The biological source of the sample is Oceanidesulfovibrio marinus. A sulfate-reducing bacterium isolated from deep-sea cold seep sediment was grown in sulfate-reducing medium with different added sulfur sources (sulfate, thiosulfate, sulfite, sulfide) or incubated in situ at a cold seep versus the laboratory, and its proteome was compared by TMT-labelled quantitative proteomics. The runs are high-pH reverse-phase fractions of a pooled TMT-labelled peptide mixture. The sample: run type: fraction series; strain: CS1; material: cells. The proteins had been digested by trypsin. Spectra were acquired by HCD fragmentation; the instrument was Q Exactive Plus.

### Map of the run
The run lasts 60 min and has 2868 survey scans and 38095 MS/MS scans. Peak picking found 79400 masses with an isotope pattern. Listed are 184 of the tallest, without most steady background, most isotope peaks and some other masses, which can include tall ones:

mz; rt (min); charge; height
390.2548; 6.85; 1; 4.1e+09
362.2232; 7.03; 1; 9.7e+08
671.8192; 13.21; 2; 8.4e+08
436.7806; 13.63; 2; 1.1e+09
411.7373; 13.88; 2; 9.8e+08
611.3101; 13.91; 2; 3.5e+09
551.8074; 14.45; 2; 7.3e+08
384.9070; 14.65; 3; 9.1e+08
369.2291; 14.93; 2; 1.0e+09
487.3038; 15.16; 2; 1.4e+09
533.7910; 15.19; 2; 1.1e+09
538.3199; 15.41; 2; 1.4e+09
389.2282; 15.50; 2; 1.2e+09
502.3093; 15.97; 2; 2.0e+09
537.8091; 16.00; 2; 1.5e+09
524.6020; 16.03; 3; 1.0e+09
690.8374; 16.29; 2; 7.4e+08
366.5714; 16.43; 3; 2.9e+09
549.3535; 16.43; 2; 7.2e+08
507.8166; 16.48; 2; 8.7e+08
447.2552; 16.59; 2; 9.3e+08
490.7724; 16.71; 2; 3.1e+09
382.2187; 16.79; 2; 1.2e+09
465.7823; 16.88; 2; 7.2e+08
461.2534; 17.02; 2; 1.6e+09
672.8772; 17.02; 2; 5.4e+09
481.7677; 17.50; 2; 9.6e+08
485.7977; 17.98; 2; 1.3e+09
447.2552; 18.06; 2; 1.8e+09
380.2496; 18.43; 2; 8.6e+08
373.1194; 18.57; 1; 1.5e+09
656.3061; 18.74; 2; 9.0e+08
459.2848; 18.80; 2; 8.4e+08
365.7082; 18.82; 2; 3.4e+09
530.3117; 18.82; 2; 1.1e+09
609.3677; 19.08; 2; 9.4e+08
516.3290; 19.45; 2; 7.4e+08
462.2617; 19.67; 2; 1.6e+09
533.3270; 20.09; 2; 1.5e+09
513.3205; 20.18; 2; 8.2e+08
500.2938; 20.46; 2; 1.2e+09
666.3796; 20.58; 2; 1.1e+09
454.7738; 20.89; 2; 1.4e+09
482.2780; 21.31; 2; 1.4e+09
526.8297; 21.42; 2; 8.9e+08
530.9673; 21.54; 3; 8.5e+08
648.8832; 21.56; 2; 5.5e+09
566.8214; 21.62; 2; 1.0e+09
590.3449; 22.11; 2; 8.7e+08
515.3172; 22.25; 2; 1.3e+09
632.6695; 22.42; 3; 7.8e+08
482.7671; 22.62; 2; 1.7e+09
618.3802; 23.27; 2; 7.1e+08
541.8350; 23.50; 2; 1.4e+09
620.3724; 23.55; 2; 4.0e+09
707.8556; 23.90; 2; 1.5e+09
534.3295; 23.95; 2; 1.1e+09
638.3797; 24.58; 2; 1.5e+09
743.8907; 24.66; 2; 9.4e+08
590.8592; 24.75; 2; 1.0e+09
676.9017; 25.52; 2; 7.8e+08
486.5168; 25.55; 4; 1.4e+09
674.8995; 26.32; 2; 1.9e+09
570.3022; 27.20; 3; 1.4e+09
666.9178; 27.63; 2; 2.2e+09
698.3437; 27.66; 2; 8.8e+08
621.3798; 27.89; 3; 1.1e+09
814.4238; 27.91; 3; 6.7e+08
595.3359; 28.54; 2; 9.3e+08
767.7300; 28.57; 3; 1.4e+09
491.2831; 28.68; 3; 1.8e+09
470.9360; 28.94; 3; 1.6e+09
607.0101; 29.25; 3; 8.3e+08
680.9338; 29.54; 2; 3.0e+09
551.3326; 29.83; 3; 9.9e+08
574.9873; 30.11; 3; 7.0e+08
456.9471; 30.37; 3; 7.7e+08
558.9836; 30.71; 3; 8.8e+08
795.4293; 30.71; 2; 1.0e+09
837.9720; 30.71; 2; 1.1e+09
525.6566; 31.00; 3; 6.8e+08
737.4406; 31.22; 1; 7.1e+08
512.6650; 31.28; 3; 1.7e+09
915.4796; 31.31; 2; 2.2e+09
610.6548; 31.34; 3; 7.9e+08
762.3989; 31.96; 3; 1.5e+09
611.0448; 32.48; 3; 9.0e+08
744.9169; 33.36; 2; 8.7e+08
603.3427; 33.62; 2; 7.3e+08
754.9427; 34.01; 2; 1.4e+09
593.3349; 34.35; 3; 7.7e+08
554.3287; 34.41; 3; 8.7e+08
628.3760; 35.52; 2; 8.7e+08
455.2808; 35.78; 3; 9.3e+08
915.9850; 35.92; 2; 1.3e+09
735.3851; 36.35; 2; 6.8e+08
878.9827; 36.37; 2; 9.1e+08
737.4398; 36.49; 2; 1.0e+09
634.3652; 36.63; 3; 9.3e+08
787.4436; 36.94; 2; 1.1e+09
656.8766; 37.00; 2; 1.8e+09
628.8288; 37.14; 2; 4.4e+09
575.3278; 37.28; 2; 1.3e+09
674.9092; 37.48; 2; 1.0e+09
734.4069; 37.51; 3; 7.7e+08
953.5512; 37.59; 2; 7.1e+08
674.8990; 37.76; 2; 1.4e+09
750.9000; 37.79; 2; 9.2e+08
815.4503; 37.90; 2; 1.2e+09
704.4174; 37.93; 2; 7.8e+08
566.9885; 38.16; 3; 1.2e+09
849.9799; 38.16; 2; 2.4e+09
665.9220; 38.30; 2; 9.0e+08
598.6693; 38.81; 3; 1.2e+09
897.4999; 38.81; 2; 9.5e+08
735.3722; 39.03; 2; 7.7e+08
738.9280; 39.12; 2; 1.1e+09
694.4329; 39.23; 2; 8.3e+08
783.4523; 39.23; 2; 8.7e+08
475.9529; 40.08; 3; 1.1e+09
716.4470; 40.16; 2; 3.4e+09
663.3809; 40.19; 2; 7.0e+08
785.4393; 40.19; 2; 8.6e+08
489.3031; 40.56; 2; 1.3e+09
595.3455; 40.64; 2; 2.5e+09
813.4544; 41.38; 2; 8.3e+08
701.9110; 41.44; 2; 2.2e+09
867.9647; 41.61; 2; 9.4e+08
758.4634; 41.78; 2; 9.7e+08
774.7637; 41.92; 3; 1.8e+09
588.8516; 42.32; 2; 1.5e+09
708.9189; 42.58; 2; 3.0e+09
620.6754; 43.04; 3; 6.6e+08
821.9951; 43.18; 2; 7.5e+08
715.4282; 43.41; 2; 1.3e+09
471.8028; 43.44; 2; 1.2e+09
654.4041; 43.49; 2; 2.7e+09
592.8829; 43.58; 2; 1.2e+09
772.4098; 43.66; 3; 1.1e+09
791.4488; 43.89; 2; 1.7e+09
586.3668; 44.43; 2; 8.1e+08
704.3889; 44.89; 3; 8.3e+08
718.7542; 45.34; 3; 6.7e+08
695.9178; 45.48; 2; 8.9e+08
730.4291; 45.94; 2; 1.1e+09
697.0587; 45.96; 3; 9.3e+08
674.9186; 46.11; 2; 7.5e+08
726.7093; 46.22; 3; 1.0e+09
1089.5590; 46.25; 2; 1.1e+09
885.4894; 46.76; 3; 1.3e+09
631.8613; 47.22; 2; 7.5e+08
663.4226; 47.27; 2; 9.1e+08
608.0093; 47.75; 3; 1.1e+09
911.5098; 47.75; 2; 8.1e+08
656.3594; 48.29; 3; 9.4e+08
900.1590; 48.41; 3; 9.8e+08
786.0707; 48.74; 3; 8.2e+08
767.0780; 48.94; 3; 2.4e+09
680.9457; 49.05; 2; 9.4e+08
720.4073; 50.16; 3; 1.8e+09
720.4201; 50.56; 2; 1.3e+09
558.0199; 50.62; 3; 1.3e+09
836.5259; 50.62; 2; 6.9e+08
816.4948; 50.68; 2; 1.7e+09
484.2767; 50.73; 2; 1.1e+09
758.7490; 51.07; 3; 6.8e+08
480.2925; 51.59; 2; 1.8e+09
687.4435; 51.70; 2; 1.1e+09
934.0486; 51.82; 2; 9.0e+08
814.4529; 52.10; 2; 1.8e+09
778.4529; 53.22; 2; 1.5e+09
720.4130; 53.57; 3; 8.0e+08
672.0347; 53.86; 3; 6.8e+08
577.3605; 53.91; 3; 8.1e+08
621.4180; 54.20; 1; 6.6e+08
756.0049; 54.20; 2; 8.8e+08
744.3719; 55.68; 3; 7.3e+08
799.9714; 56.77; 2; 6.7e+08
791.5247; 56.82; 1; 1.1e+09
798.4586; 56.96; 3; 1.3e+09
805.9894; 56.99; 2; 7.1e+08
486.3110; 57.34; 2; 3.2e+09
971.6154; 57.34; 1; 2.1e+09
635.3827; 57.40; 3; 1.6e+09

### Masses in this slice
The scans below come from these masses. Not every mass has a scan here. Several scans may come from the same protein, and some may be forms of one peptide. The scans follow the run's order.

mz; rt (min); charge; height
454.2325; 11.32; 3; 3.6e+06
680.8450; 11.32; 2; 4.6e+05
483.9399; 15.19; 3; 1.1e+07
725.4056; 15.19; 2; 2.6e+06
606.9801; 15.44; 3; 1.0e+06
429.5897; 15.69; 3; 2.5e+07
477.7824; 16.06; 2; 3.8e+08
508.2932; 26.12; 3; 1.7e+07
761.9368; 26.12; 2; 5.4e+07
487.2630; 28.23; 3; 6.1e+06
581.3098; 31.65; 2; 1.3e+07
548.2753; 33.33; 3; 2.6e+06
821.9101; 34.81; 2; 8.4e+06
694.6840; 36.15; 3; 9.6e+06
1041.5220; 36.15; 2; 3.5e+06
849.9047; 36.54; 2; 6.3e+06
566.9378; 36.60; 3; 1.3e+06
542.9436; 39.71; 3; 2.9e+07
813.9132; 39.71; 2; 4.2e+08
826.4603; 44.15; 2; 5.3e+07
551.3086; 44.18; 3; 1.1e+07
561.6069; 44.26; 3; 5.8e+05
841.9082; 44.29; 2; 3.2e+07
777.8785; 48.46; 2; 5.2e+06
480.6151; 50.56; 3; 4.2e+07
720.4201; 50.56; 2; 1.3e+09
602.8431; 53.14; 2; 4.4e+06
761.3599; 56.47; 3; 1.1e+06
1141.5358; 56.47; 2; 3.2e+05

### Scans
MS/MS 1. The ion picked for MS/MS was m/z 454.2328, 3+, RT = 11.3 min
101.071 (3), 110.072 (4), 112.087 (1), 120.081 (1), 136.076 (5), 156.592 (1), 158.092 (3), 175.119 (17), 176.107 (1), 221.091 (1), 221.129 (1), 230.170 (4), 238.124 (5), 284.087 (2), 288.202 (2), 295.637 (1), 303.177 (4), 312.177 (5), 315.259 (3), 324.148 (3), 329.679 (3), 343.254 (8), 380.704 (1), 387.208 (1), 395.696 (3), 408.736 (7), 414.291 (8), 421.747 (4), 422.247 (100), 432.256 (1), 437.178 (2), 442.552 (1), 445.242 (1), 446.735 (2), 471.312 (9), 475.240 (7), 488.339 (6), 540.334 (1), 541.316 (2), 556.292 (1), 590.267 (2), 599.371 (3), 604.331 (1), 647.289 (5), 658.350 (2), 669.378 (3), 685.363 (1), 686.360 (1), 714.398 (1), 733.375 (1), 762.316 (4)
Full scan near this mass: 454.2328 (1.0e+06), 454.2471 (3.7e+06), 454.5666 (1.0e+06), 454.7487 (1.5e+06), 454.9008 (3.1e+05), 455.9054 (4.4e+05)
Matched peaks: y1+ +R (175.119), y2+ +H (312.177), y2++ (156.592), y3+ +Y (475.240), y3++ (238.124), y4+ +D (590.267), y4++ (295.637), y5+ +G (647.289), y5++ (324.148), y6+ +D (762.316), b1+ +(+229.16)-I (343.254), b2+ +A (414.291), b3+ +G (471.312), b4+ +Q (599.371), b5+ +D (714.398), y1-NH3+ (158.092), y7-NH3++ (437.178), a1+ (315.259), imm Q (101.071), imm H (110.072), imm R-NH3 (112.087), imm Y (136.076), cleaved tag (230.170)
Leading candidate: (+229.16)-IAGQDGDYHR
Probability: 99%

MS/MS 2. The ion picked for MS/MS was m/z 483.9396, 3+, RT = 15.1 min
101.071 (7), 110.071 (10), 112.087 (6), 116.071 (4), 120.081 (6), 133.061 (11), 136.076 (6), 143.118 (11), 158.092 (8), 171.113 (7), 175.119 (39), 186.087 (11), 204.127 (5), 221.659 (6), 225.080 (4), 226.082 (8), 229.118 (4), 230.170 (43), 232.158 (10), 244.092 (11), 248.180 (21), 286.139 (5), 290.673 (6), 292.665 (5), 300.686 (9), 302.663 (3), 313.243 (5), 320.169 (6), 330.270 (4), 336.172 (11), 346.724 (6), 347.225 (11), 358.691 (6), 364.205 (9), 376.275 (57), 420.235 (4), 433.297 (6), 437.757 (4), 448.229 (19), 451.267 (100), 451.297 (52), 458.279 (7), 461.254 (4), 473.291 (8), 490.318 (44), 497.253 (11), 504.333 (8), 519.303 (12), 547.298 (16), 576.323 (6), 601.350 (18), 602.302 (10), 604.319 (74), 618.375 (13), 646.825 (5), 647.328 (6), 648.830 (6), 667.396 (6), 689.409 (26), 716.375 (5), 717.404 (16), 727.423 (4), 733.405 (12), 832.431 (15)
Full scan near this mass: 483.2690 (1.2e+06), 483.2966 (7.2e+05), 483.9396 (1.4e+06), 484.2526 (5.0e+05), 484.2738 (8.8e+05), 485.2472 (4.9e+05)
Matched peaks: y1+ +K(+229.16) (376.275), y2+ +N (490.318), y3+ +Q (618.375), y4+ +D (733.405), b4+ (448.229), b5+ +V (547.298), b6+ +G (604.319), b6++ (302.663), b7+ +I (717.404), b8+ +D (832.431), y2-NH3+ (473.291), y3-NH3+ (601.350), y4-NH3+ (716.375), y4-NH3++ (358.691), a4+ (420.235), a5+ (519.303), a6+ (576.323), a7+ (689.409), internal-GID (286.139), imm Q (101.071), imm R-NH3 (112.087), imm Y (136.076), cleaved tag (230.170)
Leading candidate: RGAYVGIDQNK(+229.16)
Probability: 99%

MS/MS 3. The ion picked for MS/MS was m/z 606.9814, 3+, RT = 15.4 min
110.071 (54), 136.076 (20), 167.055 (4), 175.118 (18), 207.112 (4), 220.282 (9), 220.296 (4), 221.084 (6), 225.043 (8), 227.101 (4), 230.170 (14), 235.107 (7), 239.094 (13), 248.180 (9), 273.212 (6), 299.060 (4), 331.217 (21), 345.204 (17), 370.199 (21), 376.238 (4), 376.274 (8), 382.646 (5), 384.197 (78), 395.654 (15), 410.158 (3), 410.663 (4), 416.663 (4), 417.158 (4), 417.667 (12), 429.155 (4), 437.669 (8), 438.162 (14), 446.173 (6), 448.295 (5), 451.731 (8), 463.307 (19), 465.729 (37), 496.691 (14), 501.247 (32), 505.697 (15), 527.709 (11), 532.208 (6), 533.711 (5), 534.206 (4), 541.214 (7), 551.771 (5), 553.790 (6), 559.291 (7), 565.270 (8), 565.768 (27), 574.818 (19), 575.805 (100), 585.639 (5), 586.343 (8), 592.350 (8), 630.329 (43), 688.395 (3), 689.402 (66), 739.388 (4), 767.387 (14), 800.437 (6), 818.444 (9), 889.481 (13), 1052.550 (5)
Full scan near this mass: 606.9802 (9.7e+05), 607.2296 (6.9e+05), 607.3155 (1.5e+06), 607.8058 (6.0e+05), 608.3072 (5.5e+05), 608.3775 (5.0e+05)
Matched peaks: y1+ +K(+229.16) (376.274), y2+ +S (463.307), y3+ +E (592.350), y4+ +P (689.402), y4++ (345.204), y5+ +E (818.444), y6+ +A (889.481), y7+ +Y (1052.550), b3+ +(+229.16)-EEA (559.291), b4+ +A (630.329), b5+ +H (767.387), b5++ (384.197), b6++ +Y (465.729), b7++ +A (501.247), b8++ +E (565.768), y5-H2O+ (800.437), a1+ (331.217), a5+ (739.388), internal-YA-CO (207.112), internal-EP (227.101), internal-YA (235.107), imm H (110.071), imm Y (136.076), cleaved tag (230.170)
Leading candidate: (+229.16)-EEAAHYAEPESK(+229.16)
Probability: 99%

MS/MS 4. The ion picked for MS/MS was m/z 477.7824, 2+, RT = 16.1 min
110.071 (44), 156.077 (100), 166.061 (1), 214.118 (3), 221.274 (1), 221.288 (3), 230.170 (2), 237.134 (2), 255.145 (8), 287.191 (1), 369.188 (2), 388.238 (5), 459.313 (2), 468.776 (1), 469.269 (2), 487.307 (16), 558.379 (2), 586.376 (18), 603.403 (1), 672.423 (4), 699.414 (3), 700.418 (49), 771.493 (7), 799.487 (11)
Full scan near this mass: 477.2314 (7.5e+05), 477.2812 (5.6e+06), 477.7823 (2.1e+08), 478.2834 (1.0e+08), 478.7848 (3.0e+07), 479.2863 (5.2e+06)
Matched peaks: y1+ +H (156.077), y2+ +V (255.145), y3+ +N (369.188), b1+ +(+229.16)-G (287.191), b2+ +T (388.238), b3+ +V (487.307), b4+ +V (586.376), b5+ +N (700.418), b6+ +V (799.487), y2-H2O+ (237.134), a3+ (459.313), a4+ (558.379), a5+ (672.423), a6+ (771.493), prec-H2O++ (468.776), prec-NH3++ (469.269), internal-VN (214.118), imm H (110.071), cleaved tag (230.170)
Leading candidate: (+229.16)-GTVVNVH
Probability: 99%

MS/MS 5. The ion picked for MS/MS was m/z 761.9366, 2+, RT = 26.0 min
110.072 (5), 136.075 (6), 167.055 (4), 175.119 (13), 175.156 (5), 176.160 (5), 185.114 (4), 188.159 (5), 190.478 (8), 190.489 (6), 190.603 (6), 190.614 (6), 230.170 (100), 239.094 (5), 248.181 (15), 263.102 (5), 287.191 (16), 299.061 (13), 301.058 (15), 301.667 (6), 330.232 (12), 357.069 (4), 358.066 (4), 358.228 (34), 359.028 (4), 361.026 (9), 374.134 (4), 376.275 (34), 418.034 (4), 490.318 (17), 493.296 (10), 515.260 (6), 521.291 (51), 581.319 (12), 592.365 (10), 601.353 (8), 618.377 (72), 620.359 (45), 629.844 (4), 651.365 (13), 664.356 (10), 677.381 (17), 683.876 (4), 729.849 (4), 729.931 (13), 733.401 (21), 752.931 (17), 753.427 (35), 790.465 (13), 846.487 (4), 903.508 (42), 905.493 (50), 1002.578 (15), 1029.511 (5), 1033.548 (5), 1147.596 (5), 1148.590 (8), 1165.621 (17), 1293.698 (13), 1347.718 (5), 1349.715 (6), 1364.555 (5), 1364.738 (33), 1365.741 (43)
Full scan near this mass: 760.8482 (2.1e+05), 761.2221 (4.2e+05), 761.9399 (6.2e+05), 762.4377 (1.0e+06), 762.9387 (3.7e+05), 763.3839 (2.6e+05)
Against scan 2, the neutral mass is about 73.06 Da heavier. Recurring here: that scan's y1+, y2+, y3+ and y4+. Shifted by that mass: that scan's b4+ to 521.291 (b3+ here), b5+ to 620.359 (b4+ here), b6+ to 677.381 (b5+ here), b7+ to 790.465 (b6+ here), b8+ to 905.493 (b7+ here).
Matched peaks: y1+ +K(+229.16) (376.275), y2+ +N (490.318), y3+ +Q (618.377), y4+ +D (733.401), y5+ +I (846.487), y6+ +G (903.508), y7+ +V (1002.578), b1+ +(+229.16)-G (287.191), b2+ +A (358.228), b3+ +Y (521.291), b4+ +V (620.359), b5+ +G (677.381), b6+ +I (790.465), b7+ +D (905.493), b8+ +Q (1033.548), b9+ +N (1147.596), y3-NH3+ (601.353), a2+ (330.232), a3+ (493.296), a4+ (592.365), prec-H2O++ (752.931), prec-NH3++ (753.427), imm Y (136.075), cleaved tag (230.170)
Leading candidate: (+229.16)-GAYVGIDQNK(+229.16)
Probability: 99%

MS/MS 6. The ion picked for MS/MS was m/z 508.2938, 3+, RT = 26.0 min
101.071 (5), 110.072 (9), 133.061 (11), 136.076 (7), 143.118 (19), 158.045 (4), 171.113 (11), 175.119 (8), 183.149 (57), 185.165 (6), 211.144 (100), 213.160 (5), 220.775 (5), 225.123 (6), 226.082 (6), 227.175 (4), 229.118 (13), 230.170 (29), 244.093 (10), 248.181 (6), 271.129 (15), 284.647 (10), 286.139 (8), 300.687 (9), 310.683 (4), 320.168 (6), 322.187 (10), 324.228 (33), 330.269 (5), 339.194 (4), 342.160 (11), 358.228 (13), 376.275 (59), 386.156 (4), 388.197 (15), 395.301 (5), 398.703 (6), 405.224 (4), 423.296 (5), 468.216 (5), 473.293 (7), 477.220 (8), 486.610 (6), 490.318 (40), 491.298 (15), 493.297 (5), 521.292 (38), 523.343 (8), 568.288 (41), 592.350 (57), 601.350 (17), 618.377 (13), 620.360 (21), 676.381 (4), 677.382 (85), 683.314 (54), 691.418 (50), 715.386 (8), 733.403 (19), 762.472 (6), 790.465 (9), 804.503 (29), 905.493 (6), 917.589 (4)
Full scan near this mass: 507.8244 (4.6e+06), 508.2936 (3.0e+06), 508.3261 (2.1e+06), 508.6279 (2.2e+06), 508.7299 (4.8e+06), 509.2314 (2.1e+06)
Same neutral mass as scan 5, in a different charge state and at about the same time. Shared peaks include that scan's b4+, b5+, b6+, b7+, y1+, y2+, y3+ and y4+.
Matched peaks: y1+ +K(+229.16) (376.275), y2+ +N (490.318), y3+ +Q (618.377), y4+ +D (733.403), b2+ +(+229.16)-GA (358.228), b3+ +Y (521.292), b4+ +V (620.360), b5+ +G (677.382), b6+ +I (790.465), b7+ +D (905.493), y2-NH3+ (473.293), y3-NH3+ (601.350), y4-H2O+ (715.386), a3+ (493.297), a6+ (762.472), internal-GID (286.139), imm Q (101.071), imm Y (136.076), cleaved tag (230.170)
Leading candidate: (+229.16)-GAYVGIDQNK(+229.16)
Probability: 99%

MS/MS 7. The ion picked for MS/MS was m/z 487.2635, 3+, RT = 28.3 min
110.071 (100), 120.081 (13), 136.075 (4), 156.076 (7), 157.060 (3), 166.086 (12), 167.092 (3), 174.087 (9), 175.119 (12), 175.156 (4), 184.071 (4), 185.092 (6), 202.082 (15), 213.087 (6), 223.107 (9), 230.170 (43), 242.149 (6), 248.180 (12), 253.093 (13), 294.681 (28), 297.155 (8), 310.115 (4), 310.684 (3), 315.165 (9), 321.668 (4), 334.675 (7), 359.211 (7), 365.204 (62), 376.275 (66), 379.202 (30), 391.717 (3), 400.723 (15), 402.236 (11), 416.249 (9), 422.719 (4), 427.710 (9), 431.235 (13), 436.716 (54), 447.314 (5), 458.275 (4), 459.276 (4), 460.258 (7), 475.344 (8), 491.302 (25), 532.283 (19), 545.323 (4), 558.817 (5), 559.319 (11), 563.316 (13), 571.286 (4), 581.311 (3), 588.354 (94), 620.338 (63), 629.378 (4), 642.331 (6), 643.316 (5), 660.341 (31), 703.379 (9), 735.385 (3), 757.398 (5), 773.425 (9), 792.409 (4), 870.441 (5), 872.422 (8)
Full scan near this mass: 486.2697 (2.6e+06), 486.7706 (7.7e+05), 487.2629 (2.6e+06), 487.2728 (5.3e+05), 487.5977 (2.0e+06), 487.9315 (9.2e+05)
Matched peaks: y1+ +K(+229.16) (376.275), y2+ +D (491.302), y3+ +P (588.354), y3++ (294.681), y4+ +D (703.379), b1+ +(+229.16)-W (416.249), b2+ +F (563.316), b3+ +G (620.338), b4+ +H (757.398), b4++ (379.202), b5+ +D (872.422), b5++ (436.716), b5-H2O++ (427.710), internal-DP-CO (185.092), internal-DP (213.087), internal-HD (253.093), internal-GHD (310.115), imm H (110.071), imm F (120.081), cleaved tag (230.170)
Leading candidate: (+229.16)-WFGHDPDK(+229.16)
Probability: 99%

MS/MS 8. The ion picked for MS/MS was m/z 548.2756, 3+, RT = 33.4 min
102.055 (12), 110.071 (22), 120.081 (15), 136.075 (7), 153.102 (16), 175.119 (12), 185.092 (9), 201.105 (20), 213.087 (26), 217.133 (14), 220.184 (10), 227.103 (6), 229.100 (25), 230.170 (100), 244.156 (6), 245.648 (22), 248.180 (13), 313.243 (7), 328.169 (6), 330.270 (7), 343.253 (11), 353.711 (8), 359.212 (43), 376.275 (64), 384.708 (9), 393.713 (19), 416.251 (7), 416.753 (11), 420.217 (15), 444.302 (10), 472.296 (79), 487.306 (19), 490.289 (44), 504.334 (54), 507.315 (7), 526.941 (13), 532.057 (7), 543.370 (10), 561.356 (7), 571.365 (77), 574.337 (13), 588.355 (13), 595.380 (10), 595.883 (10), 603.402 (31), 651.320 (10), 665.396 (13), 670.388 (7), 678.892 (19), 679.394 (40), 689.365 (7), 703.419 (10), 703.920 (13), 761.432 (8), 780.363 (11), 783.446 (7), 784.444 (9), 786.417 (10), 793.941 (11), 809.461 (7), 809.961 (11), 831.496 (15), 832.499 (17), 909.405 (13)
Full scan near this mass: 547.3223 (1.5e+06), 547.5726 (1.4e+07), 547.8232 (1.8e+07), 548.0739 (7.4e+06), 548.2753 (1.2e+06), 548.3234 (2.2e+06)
Matched peaks: y1+ +R (175.119), y5+ (651.320), y6+ +E (780.363), y7+ +E (909.405), b1+ +(+229.16)-I (343.253), b2+ +M(+15.99) (490.289), prec-CH4SO+++ (526.941), imm E (102.055), imm F (120.081), imm Y (136.075), cleaved tag (230.170)
Leading candidate: (+229.16)-IM(+15.99)PFEEAQNYR
Probability: 75%

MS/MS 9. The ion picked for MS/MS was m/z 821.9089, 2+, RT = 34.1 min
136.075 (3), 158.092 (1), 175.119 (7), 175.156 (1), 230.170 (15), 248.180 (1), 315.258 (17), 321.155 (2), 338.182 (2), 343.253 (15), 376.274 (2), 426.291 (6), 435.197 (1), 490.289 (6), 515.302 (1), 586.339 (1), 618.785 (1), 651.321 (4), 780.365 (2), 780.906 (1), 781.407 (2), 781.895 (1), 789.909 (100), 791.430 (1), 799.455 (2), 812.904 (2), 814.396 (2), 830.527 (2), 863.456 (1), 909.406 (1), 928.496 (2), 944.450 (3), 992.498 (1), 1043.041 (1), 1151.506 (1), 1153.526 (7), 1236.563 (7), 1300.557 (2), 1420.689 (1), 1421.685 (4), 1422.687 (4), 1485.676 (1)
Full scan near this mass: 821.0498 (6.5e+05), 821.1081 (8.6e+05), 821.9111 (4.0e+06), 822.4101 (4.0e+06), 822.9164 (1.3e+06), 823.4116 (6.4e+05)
Matched peaks: y1+ +R (175.119), y2+ +Y (338.182), y5+ +AQN (651.321), y6+ +E (780.365), y7+ +E (909.406), y9+ +PF (1153.526), y10+ +M(+15.99) (1300.557), b1+ +(+229.16)-I (343.253), b2+ +M(+15.99) (490.289), b5+ +PFE (863.456), b6+ +E (992.498), y1-NH3+ (158.092), y2-NH3+ (321.155), y3-NH3+ (435.197), y10-CH4SO+ (1236.563), b2-CH4SO+ (426.291), b5-CH4SO+ (799.455), b6-CH4SO+ (928.496), a1+ (315.258), prec-CH4SO++ (789.909), prec-H2O++ (812.904), imm Y (136.075), cleaved tag (230.170)
Leading candidate: (+229.16)-IM(+15.99)PFEEAQNYR
Probability: 99%

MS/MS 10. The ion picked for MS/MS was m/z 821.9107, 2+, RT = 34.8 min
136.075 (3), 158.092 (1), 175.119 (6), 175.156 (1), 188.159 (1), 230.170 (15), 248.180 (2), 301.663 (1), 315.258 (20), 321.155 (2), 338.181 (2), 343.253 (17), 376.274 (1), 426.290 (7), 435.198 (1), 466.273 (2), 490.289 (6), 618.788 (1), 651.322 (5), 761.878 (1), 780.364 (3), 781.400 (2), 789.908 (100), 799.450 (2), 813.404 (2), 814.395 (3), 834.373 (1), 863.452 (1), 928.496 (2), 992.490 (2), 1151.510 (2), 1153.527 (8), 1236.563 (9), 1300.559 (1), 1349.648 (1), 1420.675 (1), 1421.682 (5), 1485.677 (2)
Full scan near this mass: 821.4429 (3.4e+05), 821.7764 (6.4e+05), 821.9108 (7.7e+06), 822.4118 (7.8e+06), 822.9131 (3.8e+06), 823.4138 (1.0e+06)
The same precursor as scan 9. Recurring here: that scan's b5+, b6+, y1+, y2+, y5+, y6+, y9+ and y10+.
Matched peaks: y1+ +R (175.119), y2+ +Y (338.181), y5+ +AQN (651.322), y6+ +E (780.364), y9+ +PFE (1153.527), y10+ +M(+15.99) (1300.559), b1+ +(+229.16)-I (343.253), b2+ +M(+15.99) (490.289), b5+ +PFE (863.452), b6+ +E (992.490), y1-NH3+ (158.092), y2-NH3+ (321.155), y3-NH3+ (435.198), y10-CH4SO+ (1236.563), b2-CH4SO+ (426.290), b5-CH4SO+ (799.450), b6-CH4SO+ (928.496), a1+ (315.258), prec-CH4SO++ (789.908), imm Y (136.075), cleaved tag (230.170)
Leading candidate: (+229.16)-IM(+15.99)PFEEAQNYR
Probability: 99%

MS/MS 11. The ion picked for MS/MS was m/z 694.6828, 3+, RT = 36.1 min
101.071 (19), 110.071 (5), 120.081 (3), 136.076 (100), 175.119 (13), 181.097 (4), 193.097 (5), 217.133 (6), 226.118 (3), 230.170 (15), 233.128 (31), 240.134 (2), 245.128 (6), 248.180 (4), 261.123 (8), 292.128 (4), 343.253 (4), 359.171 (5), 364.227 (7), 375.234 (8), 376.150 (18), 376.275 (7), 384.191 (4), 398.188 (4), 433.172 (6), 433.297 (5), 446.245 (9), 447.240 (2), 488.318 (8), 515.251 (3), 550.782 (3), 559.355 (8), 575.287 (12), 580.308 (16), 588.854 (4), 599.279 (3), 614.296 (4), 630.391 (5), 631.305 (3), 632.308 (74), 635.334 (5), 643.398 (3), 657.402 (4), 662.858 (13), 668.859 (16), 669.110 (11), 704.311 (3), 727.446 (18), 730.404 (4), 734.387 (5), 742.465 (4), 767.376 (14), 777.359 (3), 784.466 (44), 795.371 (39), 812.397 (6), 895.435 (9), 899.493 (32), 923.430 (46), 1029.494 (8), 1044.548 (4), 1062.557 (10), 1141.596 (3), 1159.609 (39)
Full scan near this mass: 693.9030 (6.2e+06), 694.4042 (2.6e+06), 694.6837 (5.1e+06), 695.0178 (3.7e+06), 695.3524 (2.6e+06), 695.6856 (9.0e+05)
Matched peaks: y1+ +R (175.119), y3+ +SL (375.234), y4+ +L (488.318), y5+ +A (559.355), y6+ +A (630.391), y7+ +P (727.446), y7++ (364.227), y8+ +G (784.466), y9+ +D (899.493), y10+ +Y (1062.557), y11+ +P (1159.609), y11++ (580.308), b2+ +(+229.16)-SE (446.245), b3+ +E (575.287), b4+ +G (632.308), b5+ +Y (795.371), b6+ +Q (923.430), y10-H2O+ (1044.548), y11-H2O+ (1141.596), y12-H2O++ (635.334), b4-H2O+ (614.296), b5-H2O+ (777.359), a5+ (767.376), a6+ (895.435), internal-QP (226.118), internal-PY-CO (233.128), internal-PAA (240.134), internal-PY (261.123), internal-YQ (292.128), internal-PYD (376.150), internal-PYDG (433.172), imm Q (101.071), imm Y (136.076), cleaved tag (230.170)
Leading candidate: (+229.16)-SEEGYQPYDGPAALSLR
Probability: 99%

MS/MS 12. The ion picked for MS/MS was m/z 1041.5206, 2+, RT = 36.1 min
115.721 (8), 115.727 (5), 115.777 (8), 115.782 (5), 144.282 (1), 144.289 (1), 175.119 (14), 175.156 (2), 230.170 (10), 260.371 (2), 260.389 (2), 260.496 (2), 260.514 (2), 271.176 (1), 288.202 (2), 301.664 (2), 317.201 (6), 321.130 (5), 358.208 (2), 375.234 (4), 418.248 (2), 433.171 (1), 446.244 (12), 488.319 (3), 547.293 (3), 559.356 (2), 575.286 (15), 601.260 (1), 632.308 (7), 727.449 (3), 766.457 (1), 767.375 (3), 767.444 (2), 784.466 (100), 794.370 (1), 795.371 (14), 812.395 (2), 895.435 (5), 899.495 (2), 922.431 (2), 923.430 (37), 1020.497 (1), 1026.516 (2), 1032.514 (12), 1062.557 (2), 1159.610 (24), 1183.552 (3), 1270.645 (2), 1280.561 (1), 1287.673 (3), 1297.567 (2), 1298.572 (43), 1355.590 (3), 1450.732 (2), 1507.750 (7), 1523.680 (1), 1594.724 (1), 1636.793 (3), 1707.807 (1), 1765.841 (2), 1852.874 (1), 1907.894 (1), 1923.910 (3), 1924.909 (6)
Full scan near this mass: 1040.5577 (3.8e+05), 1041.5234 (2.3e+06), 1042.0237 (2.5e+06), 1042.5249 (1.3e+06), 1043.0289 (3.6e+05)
The same neutral mass as scan 11, at another charge and at about the same time. Recurring here: scan 11's y3+, y4+, y5+, y7+, y8+, y9+, y10+ and y11+.
Matched peaks: y1+ +R (175.119), y2+ +L (288.202), y3+ +S (375.234), y4+ +L (488.319), y5+ +A (559.356), y7+ +PA (727.449), y8+ +G (784.466), y9+ +D (899.495), y10+ +Y (1062.557), y11+ +P (1159.610), y12+ +Q (1287.673), y13+ +Y (1450.732), y14+ +G (1507.750), y15+ +E (1636.793), y16+ +E (1765.841), b1+ +(+229.16)-S (317.201), b2+ +E (446.244), b3+ +E (575.286), b4+ +G (632.308), b5+ +Y (795.371), b6+ +Q (923.430), b8+ +PY (1183.552), b9+ +D (1298.572), b10+ +G (1355.590), b12+ +PA (1523.680), b13+ +A (1594.724), b14+ +L (1707.807), y2-NH3+ (271.176), y3-NH3+ (358.208), y8-H2O+ (766.457), y8-NH3+ (767.444), y12-NH3+ (1270.645), b9-H2O+ (1280.561), a2+ (418.248), a3+ (547.293), a5+ (767.375), a6+ (895.435), prec-H2O++ (1032.514), internal-PYDG (433.171), internal-PYDGPA (601.260), cleaved tag (230.170)
Leading candidate: (+229.16)-SEEGYQPYDGPAALSLR
Probability: 99%

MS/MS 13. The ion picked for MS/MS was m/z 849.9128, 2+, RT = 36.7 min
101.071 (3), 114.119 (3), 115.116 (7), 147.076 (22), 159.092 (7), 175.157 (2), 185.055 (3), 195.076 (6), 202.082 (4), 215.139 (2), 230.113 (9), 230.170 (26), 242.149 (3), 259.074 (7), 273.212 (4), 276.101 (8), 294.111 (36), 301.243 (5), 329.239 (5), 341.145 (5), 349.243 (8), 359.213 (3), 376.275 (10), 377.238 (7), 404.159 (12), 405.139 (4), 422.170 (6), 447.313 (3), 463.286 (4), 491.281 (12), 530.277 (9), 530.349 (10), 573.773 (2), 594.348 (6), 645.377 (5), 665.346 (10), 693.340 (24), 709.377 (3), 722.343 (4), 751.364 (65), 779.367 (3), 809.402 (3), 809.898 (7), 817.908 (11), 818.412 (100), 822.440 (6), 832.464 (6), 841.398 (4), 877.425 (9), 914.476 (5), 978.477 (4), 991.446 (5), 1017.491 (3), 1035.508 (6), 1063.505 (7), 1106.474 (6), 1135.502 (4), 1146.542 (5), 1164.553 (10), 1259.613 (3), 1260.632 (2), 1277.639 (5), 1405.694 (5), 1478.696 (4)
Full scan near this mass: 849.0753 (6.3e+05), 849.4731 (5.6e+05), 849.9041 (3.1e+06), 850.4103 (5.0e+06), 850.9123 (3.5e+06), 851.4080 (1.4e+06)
Matched peaks: y1+ +Q (147.076), y2+ +M(+15.99) (294.111), y3+ +Q (422.170), b1+ +(+229.16)-E (359.213), b3+ +GN (530.277), b4+ +Y (693.340), b6+ +PS (877.425), b7+ +W (1063.505), b8+ +T (1164.553), b9+ +L (1277.639), b10+ +Q (1405.694), y2-CH4SO+ (230.113), y2-H2O+ (276.101), y3-H2O+ (404.159), y3-NH3+ (405.139), b8-H2O+ (1146.542), a4+ (665.346), a7+ (1035.508), prec-CH4SO++ (817.908), imm Q (101.071), imm W (159.092), cleaved tag (230.170)
Leading candidate: (+229.16)-EGNYPSWTLQM(+15.99)Q
Probability: 90%

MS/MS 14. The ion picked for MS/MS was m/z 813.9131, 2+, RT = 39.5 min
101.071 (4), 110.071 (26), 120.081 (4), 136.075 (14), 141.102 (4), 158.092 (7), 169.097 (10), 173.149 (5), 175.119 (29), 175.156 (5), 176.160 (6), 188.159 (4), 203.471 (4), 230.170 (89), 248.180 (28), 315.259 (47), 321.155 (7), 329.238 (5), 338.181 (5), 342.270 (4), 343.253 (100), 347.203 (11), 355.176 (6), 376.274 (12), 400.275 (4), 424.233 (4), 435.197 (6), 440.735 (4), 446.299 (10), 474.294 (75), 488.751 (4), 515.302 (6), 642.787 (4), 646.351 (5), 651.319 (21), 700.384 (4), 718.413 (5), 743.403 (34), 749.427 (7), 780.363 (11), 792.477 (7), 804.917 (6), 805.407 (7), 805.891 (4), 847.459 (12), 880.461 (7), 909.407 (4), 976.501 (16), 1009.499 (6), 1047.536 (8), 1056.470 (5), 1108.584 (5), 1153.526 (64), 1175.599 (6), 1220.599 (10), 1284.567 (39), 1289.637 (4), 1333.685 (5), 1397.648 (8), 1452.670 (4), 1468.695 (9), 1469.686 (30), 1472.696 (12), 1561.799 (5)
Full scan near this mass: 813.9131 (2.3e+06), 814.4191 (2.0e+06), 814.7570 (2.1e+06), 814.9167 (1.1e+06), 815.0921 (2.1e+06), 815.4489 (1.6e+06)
Relative to scan 9, this peptide measures about 15.99 Da lighter. The peaks in common include that scan's b1+, y1+, y2+, y5+, y6+, y7+ and y9+. Shifted by that mass: scan 9's b2+ to 474.294, b5+ to 847.459, b6+ to 976.501, y10+ to 1284.567.
Matched peaks: y1+ +R (175.119), y2+ +Y (338.181), y5+ +AQN (651.319), y6+ +E (780.363), y7+ +E (909.407), y8+ +F (1056.470), y9+ +P (1153.526), y10+ +M (1284.567), y10++ (642.787), b1+ +(+229.16)-I (343.253), b2+ +M (474.294), b4+ +PF (718.413), b5+ +E (847.459), b6+ +E (976.501), b7+ +A (1047.536), b8+ +Q (1175.599), b9+ +N (1289.637), y1-NH3+ (158.092), y2-NH3+ (321.155), y3-NH3+ (435.197), a1+ (315.259), a2+ (446.299), imm Q (101.071), imm F (120.081), imm Y (136.075), cleaved tag (230.170)
Leading candidate: (+229.16)-IMPFEEAQNYR
Probability: 99%

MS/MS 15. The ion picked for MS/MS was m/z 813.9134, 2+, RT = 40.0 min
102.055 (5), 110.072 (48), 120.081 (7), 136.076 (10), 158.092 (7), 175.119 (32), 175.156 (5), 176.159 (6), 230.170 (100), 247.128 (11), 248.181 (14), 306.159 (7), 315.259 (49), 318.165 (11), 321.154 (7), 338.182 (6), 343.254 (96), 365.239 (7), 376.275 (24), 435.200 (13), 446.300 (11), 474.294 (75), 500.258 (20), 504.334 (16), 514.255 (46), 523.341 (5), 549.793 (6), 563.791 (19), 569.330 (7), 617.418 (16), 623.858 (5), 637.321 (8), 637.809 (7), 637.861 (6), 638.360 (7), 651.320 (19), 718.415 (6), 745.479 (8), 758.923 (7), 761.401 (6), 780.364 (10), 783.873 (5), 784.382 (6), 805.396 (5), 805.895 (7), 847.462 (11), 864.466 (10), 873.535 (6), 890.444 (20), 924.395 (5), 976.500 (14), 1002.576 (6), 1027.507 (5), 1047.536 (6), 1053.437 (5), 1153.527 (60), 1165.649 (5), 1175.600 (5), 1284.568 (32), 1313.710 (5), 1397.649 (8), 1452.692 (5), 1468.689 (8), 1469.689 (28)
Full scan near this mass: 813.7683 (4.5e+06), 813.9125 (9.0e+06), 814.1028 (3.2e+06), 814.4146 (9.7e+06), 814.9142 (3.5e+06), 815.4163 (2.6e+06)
The same precursor as scan 14. The peaks in common include that scan's b7+, b8+, y1+, y2+, y5+, y6+, y9+ and y10+.
Matched peaks: y1+ +R (175.119), y2+ +Y (338.182), y5+ +AQN (651.320), y6+ +E (780.364), y9+ +PFE (1153.527), y10+ +M (1284.568), b1+ +(+229.16)-I (343.254), b2+ +M (474.294), b4+ +PF (718.415), b5+ +E (847.462), b6+ +E (976.500), b7+ +A (1047.536), b8+ +Q (1175.600), b10+ +NY (1452.692), y1-NH3+ (158.092), y2-NH3+ (321.154), y3-NH3+ (435.200), a1+ (315.259), a2+ (446.300), prec-NH3++ (805.396), imm E (102.055), imm F (120.081), imm Y (136.076), cleaved tag (230.170), prec-NH3++ isotope (805.895)
Leading candidate: (+229.16)-IMPFEEAQNYR
Probability: 99%

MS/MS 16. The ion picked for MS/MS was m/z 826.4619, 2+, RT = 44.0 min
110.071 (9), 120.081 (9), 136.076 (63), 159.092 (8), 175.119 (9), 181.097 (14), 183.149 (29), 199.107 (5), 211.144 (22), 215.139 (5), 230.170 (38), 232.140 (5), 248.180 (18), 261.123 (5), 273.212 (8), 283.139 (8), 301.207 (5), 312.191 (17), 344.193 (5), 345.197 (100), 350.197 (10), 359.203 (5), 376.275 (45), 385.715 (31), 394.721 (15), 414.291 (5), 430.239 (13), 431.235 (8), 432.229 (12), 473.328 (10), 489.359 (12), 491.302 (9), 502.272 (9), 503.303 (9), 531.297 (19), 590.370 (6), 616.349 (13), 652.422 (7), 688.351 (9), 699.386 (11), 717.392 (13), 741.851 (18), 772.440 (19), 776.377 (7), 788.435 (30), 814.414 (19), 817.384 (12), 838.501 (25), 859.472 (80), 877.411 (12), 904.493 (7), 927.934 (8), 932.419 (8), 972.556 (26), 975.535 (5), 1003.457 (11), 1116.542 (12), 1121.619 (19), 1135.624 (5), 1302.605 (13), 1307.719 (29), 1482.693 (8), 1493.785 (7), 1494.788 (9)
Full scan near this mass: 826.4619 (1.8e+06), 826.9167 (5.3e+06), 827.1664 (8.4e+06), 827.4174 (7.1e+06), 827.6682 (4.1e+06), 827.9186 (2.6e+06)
Matched peaks: y1+ +K(+229.16) (376.275), y2+ +L (489.359), y3+ +Y (652.422), y4+ +W (838.501), y7+ +PAD (1121.619), y9+ +SV (1307.719), b1+ +(+229.16)-N(+0.98) (345.197), b2+ +S (432.229), b3+ +V (531.297), b5+ +PA (699.386), b6+ +D (814.414), a3+ (503.303), imm Y (136.076), imm W (159.092), cleaved tag (230.170)
Leading candidate: (+229.16)-N(+0.98)SVPADWYLK(+229.16)
Probability: 99%

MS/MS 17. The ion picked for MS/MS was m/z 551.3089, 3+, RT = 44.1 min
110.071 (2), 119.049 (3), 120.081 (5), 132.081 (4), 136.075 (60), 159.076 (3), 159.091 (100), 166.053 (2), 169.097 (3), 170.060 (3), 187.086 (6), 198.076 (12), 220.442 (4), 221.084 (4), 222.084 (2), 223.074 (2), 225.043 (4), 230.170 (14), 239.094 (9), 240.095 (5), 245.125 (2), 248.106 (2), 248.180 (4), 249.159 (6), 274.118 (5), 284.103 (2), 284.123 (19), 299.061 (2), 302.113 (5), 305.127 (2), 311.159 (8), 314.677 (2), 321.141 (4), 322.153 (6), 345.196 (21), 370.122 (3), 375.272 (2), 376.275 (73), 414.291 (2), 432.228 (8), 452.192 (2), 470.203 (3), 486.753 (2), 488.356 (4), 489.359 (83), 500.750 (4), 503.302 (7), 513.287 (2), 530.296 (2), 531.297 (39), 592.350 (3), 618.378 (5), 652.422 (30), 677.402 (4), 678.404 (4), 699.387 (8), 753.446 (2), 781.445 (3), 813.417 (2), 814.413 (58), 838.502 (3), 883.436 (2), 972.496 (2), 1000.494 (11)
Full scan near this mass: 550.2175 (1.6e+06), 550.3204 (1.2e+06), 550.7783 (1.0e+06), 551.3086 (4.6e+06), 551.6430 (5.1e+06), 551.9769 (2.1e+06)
The same neutral mass as scan 16, at another charge and at about the same time. Shared peaks include that scan's b2+, b3+, b5+, b6+, y1+, y2+, y3+ and y4+.
Matched peaks: y1+ +K(+229.16) (376.275), y2+ +L (489.359), y3+ +Y (652.422), y4+ +W (838.502), b1+ +(+229.16)-N(+0.98) (345.196), b2+ +S (432.228), b3+ +V (531.297), b5+ +PA (699.387), b6+ +D (814.413), b7+ +W (1000.494), b3-H2O+ (513.287), a3+ (503.302), a7+ (972.496), internal-PA (169.097), internal-DW-CO (274.118), internal-PAD (284.123), internal-DW (302.113), internal-PADW (470.203), imm Y (136.075), imm W (159.091), cleaved tag (230.170)
Leading candidate: (+229.16)-N(+0.98)SVPADWYLK(+229.16)
Probability: 99%

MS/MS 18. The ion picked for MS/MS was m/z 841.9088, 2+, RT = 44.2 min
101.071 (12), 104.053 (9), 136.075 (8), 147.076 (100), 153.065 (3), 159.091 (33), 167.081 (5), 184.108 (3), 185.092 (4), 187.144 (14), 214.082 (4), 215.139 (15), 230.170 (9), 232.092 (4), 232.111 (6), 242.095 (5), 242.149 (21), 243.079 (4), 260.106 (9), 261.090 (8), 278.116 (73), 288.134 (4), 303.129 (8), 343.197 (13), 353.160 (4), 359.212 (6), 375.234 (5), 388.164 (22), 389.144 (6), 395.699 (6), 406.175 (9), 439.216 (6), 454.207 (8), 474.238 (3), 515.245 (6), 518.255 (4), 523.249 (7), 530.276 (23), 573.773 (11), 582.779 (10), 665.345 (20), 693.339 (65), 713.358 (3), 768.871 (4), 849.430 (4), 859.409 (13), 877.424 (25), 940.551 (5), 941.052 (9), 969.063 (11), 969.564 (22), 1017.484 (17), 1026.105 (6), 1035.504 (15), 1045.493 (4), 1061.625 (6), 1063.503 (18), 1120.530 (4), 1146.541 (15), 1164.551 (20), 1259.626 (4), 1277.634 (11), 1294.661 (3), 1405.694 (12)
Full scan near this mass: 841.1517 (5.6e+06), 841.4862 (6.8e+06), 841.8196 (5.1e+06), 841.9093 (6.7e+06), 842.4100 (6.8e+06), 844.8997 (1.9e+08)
Compared with scan 13, this peptide measures about 16.01 Da lighter. The peaks in common include that scan's b3+, b4+, b6+, b7+, b8+, b9+, b10+ and y1+.
Matched peaks: y1+ +Q (147.076), y2+ +M (278.116), y3+ +Q (406.175), b1+ +(+229.16)-E (359.212), b3+ +GN (530.276), b4+ +Y (693.339), b6+ +PS (877.424), b7+ +W (1063.503), b8+ +T (1164.551), b9+ +L (1277.634), b10+ +Q (1405.694), y2-H2O+ (260.106), y2-NH3+ (261.090), y3-H2O+ (388.164), y3-NH3+ (389.144), b6-H2O+ (859.409), b7-H2O+ (1045.493), b8-H2O+ (1146.541), b9-H2O+ (1259.626), a4+ (665.345), a6+ (849.430), a7+ (1035.504), internal-PS-H2O (167.081), internal-PS (185.092), internal-TL-CO (187.144), internal-TL (215.139), internal-LQ (242.149), internal-WT (288.134), internal-TLQ (343.197), internal-TLQM (474.238), internal-PSWTLQ (713.358), imm Q (101.071), imm M (104.053), imm Y (136.075), imm W (159.091), cleaved tag (230.170)
Leading candidate: (+229.16)-EGNYPSWTLQMQ
Probability: 99%

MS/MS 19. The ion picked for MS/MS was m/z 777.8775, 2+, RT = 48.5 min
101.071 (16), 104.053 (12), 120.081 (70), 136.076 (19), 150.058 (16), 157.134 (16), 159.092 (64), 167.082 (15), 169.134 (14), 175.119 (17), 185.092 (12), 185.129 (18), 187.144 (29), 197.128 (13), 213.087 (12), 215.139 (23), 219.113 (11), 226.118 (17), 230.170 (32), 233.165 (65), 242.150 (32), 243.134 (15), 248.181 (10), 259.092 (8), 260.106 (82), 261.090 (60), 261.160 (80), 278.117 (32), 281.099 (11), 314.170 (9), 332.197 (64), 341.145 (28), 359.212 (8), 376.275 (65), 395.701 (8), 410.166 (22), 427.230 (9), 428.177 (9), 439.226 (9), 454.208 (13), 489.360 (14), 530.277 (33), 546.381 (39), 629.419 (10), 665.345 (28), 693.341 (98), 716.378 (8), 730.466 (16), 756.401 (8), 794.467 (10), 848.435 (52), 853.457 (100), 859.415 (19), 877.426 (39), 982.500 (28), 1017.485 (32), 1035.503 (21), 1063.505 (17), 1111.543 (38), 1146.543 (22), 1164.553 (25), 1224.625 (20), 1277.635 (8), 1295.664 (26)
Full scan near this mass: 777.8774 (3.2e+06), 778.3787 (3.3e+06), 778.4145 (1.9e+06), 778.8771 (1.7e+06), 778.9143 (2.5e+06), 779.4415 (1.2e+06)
Relative to scan 18, this peptide measures about 128.06 Da lighter. The peaks in common include scan 18's b1+, b3+, b4+, b6+, b7+, b8+ and b9+. Moved by the same mass: that scan's y2+ to 150.058 (y1+ here), y3+ to 278.117 (y2+ here).
Matched peaks: y1+ +M (150.058), y2+ +Q (278.117), b1+ +(+229.16)-E (359.212), b3+ +GN (530.277), b4+ +Y (693.341), b6+ +PS (877.426), b7+ +W (1063.505), b8+ +T (1164.553), b9+ +L (1277.635), y2-H2O+ (260.106), y2-NH3+ (261.090), b6-H2O+ (859.415), b8-H2O+ (1146.543), a4+ (665.345), a7+ (1035.503), imm Q (101.071), imm M (104.053), imm Y (136.076), imm W (159.092), cleaved tag (230.170)
Leading candidate: (+229.16)-EGNYPSWTLQM
Probability: 99%

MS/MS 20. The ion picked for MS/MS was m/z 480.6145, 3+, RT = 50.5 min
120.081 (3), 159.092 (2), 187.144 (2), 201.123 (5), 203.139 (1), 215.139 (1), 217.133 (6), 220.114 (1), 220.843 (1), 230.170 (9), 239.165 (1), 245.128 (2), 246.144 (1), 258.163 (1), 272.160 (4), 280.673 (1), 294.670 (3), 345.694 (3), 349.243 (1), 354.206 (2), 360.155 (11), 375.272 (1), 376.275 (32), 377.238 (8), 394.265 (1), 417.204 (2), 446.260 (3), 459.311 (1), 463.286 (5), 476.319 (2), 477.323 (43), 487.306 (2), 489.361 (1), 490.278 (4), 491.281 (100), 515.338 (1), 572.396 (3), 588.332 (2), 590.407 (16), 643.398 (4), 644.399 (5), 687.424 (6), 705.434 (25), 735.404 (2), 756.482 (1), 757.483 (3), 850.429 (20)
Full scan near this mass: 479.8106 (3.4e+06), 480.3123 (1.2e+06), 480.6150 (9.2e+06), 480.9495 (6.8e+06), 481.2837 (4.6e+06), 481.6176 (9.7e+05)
Matched peaks: y1+ +K(+229.16) (376.275), y2+ +T (477.323), y2++ (239.165), y3+ +L (590.407), y4+ +D (705.434), b1+ +(+229.16)-F (377.238), b2+ +N (491.281), b3+ +P (588.332), b4+ +F (735.404), b5+ +D (850.429), y2-H2O+ (459.311), y3-H2O+ (572.396), y4-H2O+ (687.424), a1+ (349.243), a2+ (463.286), internal-LT-CO (187.144), internal-LT (215.139), internal-PF-CO (217.133), internal-PF (245.128), internal-PFD (360.155), imm F (120.081), cleaved tag (230.170)
Leading candidate: (+229.16)-FNPFDLTK(+229.16)
Probability: 99%

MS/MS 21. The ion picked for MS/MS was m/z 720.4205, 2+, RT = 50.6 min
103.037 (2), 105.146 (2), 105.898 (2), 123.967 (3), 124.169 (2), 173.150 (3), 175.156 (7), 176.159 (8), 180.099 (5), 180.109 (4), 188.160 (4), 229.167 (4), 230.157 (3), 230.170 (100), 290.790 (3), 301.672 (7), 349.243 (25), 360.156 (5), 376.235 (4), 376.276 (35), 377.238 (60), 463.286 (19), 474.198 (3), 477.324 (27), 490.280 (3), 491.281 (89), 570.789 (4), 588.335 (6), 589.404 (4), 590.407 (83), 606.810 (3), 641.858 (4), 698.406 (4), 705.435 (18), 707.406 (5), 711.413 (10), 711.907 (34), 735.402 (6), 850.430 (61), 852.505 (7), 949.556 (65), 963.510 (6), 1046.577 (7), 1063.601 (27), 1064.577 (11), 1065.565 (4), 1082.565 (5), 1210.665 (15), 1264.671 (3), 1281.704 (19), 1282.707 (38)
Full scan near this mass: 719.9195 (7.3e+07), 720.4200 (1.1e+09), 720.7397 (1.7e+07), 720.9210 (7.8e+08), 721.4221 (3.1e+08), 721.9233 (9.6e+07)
Same neutral mass as scan 20, in a different charge state and at about the same time. Shared peaks include that scan's b2+, b3+, b4+, b5+, y1+, y2+, y3+ and y4+.
Matched peaks: y1+ +K(+229.16) (376.276), y2+ +T (477.324), y3+ +L (590.407), y4+ +D (705.435), y5+ +F (852.505), y6+ +P (949.556), y7+ +N (1063.601), b1+ +(+229.16)-F (377.238), b2+ +N (491.281), b3+ +P (588.335), b4+ +F (735.402), b5+ +D (850.430), b6+ +L (963.510), y7-NH3+ (1046.577), a1+ (349.243), a2+ (463.286), a4+ (707.406), prec-H2O++ (711.413), prec-NH3++ (711.907), internal-PFD (360.156), internal-NPFD (474.198), cleaved tag (230.170)
Leading candidate: (+229.16)-FNPFDLTK(+229.16)
Probability: 99%

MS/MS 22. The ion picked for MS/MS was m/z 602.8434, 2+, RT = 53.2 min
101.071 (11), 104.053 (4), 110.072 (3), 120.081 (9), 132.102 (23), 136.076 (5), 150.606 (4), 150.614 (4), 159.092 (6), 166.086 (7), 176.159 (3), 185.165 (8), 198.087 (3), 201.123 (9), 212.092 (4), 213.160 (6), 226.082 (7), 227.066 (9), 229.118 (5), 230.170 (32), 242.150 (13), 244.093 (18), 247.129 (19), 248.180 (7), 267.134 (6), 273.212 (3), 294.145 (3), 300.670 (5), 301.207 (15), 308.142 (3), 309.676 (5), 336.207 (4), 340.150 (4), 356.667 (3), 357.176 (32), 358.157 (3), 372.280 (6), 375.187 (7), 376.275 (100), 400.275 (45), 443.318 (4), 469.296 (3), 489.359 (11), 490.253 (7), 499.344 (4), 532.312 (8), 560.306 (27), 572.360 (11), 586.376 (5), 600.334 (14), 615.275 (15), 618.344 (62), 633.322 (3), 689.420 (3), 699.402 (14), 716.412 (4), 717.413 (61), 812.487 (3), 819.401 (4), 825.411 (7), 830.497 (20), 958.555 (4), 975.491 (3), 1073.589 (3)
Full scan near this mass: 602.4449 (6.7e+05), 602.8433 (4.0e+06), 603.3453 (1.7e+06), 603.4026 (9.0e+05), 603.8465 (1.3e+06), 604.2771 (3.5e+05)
Matched peaks: y1+ +L (132.102), y2+ +D (247.129), y3+ +Q (375.187), b1+ +(+229.16)-A (301.207), b2+ +V (400.275), b3+ +W(+31.99) (618.344), b4+ +V (717.413), b5+ +I (830.497), b6+ +Q (958.555), b7+ +D (1073.589), y2-H2O+ (229.118), y3-H2O+ (357.176), y3-NH3+ (358.157), b3-H2O+ (600.334), b4-H2O+ (699.402), b5-H2O+ (812.487), a1+ (273.212), a2+ (372.280), a4+ (689.420), internal-VI-CO (185.165), internal-VI (213.160), internal-IQ (242.150), internal-QD (244.093), imm Q (101.071), imm W (159.092), cleaved tag (230.170)
Leading candidate: (+229.16)-AVW(+31.99)VIQDL
Probability: 90%

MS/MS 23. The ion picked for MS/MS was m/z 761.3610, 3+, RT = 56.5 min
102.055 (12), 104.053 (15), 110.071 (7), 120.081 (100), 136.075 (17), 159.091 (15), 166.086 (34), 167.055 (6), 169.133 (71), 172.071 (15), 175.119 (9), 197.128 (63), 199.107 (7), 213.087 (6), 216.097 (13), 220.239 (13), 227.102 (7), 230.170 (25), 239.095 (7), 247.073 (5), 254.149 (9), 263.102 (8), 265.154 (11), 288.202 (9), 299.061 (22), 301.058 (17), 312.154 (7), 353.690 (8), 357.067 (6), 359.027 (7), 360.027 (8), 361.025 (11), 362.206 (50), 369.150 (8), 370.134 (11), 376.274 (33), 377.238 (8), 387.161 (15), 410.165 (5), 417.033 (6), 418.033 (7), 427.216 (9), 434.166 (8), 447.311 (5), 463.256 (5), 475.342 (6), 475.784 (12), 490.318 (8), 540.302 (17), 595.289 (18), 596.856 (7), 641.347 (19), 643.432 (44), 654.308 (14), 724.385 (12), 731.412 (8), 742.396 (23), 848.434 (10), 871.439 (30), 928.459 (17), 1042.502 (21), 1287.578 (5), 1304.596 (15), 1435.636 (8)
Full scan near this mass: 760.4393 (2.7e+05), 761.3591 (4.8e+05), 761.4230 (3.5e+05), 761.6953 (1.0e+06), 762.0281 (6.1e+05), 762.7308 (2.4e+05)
Matched peaks: y1+ +F (166.086), y2+ +V (265.154), y3+ +P (362.206), y4+ +T (463.256), b1+ +(+229.16)-F (377.238), b2+ +Y (540.302), b3+ +T (641.347), b4+ +T (742.396), b5+ +E (871.439), b6+ +G (928.459), b7+ +N (1042.502), b9+ +FD (1304.596), b10+ +M (1435.636), b4-H2O+ (724.385), b9-NH3+ (1287.578), internal-GNNT (387.161), internal-GNFD (434.166), imm E (102.055), imm M (104.053), imm F (120.081), imm Y (136.075), cleaved tag (230.170)
Leading candidate: (+229.16)-FYTTEGNFDMVGNNTPVF
Probability: 99%

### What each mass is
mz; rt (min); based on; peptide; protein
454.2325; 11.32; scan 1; (+229.16)-IAGQDGDYHR; Catalase (A0ABX6NAH3)
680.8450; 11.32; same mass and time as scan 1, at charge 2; (+229.16)-IAGQDGDYHR; Catalase (A0ABX6NAH3)
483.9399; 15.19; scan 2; RGAYVGIDQNK(+229.16); Helix-turn-helix transcriptional regulator (A0A6P1ZLK0)
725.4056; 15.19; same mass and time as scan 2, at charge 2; RGAYVGIDQNK(+229.16); Helix-turn-helix transcriptional regulator (A0A6P1ZLK0)
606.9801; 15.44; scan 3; (+229.16)-EEAAHYAEPESK(+229.16); Helix-turn-helix transcriptional regulator (A0A6P1ZLK0)
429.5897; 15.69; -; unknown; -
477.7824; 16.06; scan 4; (+229.16)-GTVVNVH; Helix-turn-helix transcriptional regulator (A0A6P1ZLK0)
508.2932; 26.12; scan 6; (+229.16)-GAYVGIDQNK(+229.16); Helix-turn-helix transcriptional regulator (A0A6P1ZLK0)
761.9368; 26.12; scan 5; (+229.16)-GAYVGIDQNK(+229.16); Helix-turn-helix transcriptional regulator (A0A6P1ZLK0)
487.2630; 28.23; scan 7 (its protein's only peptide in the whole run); (+229.16)-WFGHDPDK(+229.16); DUF488 domain-containing protein (A0ABX6NEE9) (rests on one peptide)
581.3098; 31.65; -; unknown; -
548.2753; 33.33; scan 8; (+229.16)-IM(+15.99)PFEEAQNYR (uncertain); Catalase (A0ABX6NAH3), if the peptide is right
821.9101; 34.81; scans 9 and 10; (+229.16)-IM(+15.99)PFEEAQNYR; Catalase (A0ABX6NAH3)
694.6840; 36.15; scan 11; (+229.16)-SEEGYQPYDGPAALSLR; Helix-turn-helix transcriptional regulator (A0A6P1ZLK0)
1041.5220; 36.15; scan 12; (+229.16)-SEEGYQPYDGPAALSLR; Helix-turn-helix transcriptional regulator (A0A6P1ZLK0)
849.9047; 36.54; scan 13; (+229.16)-EGNYPSWTLQM(+15.99)Q; Catalase (A0ABX6NAH3)
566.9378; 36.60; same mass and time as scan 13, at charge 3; (+229.16)-EGNYPSWTLQM(+15.99)Q; Catalase (A0ABX6NAH3)
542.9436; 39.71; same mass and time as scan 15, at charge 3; (+229.16)-IMPFEEAQNYR; Catalase (A0ABX6NAH3)
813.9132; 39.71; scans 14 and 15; (+229.16)-IMPFEEAQNYR; Catalase (A0ABX6NAH3)
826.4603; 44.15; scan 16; (+229.16)-N(+0.98)SVPADWYLK(+229.16); Helix-turn-helix transcriptional regulator (A0A6P1ZLK0)
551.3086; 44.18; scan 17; (+229.16)-N(+0.98)SVPADWYLK(+229.16); Helix-turn-helix transcriptional regulator (A0A6P1ZLK0)
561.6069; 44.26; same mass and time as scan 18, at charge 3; (+229.16)-EGNYPSWTLQMQ; Catalase (A0ABX6NAH3)
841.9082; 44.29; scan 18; (+229.16)-EGNYPSWTLQMQ; Catalase (A0ABX6NAH3)
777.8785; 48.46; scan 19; (+229.16)-EGNYPSWTLQM; Catalase (A0ABX6NAH3)
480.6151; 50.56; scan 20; (+229.16)-FNPFDLTK(+229.16); Catalase (A0ABX6NAH3)
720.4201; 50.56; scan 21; (+229.16)-FNPFDLTK(+229.16); Catalase (A0ABX6NAH3)
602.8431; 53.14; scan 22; (+229.16)-AVW(+31.99)VIQDL; Helix-turn-helix transcriptional regulator (A0A6P1ZLK0)
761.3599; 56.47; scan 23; (+229.16)-FYTTEGNFDMVGNNTPVF; Catalase (A0ABX6NAH3)
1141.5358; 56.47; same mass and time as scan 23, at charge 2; (+229.16)-FYTTEGNFDMVGNNTPVF; Catalase (A0ABX6NAH3)

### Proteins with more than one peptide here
- Scans 1, 9, 10, 13, 14, 15, 18, 19, 20, 21 and 23: 6 peptides of Catalase (E8L03_01040, A0ABX6NAH3). These scans cover residues 116-133, 233-242 and 251-281 of its 483 residues. Scan 8 may belong here too.
- Scans 2, 3, 4, 5, 6, 11, 12, 16, 17 and 22: 7 peptides of Helix-turn-helix transcriptional regulator (DQK91_01655, A0A6P1ZLK0). These scans cover residues 41-50, 73-108, 155-165 and 224-231 of its 231 residues.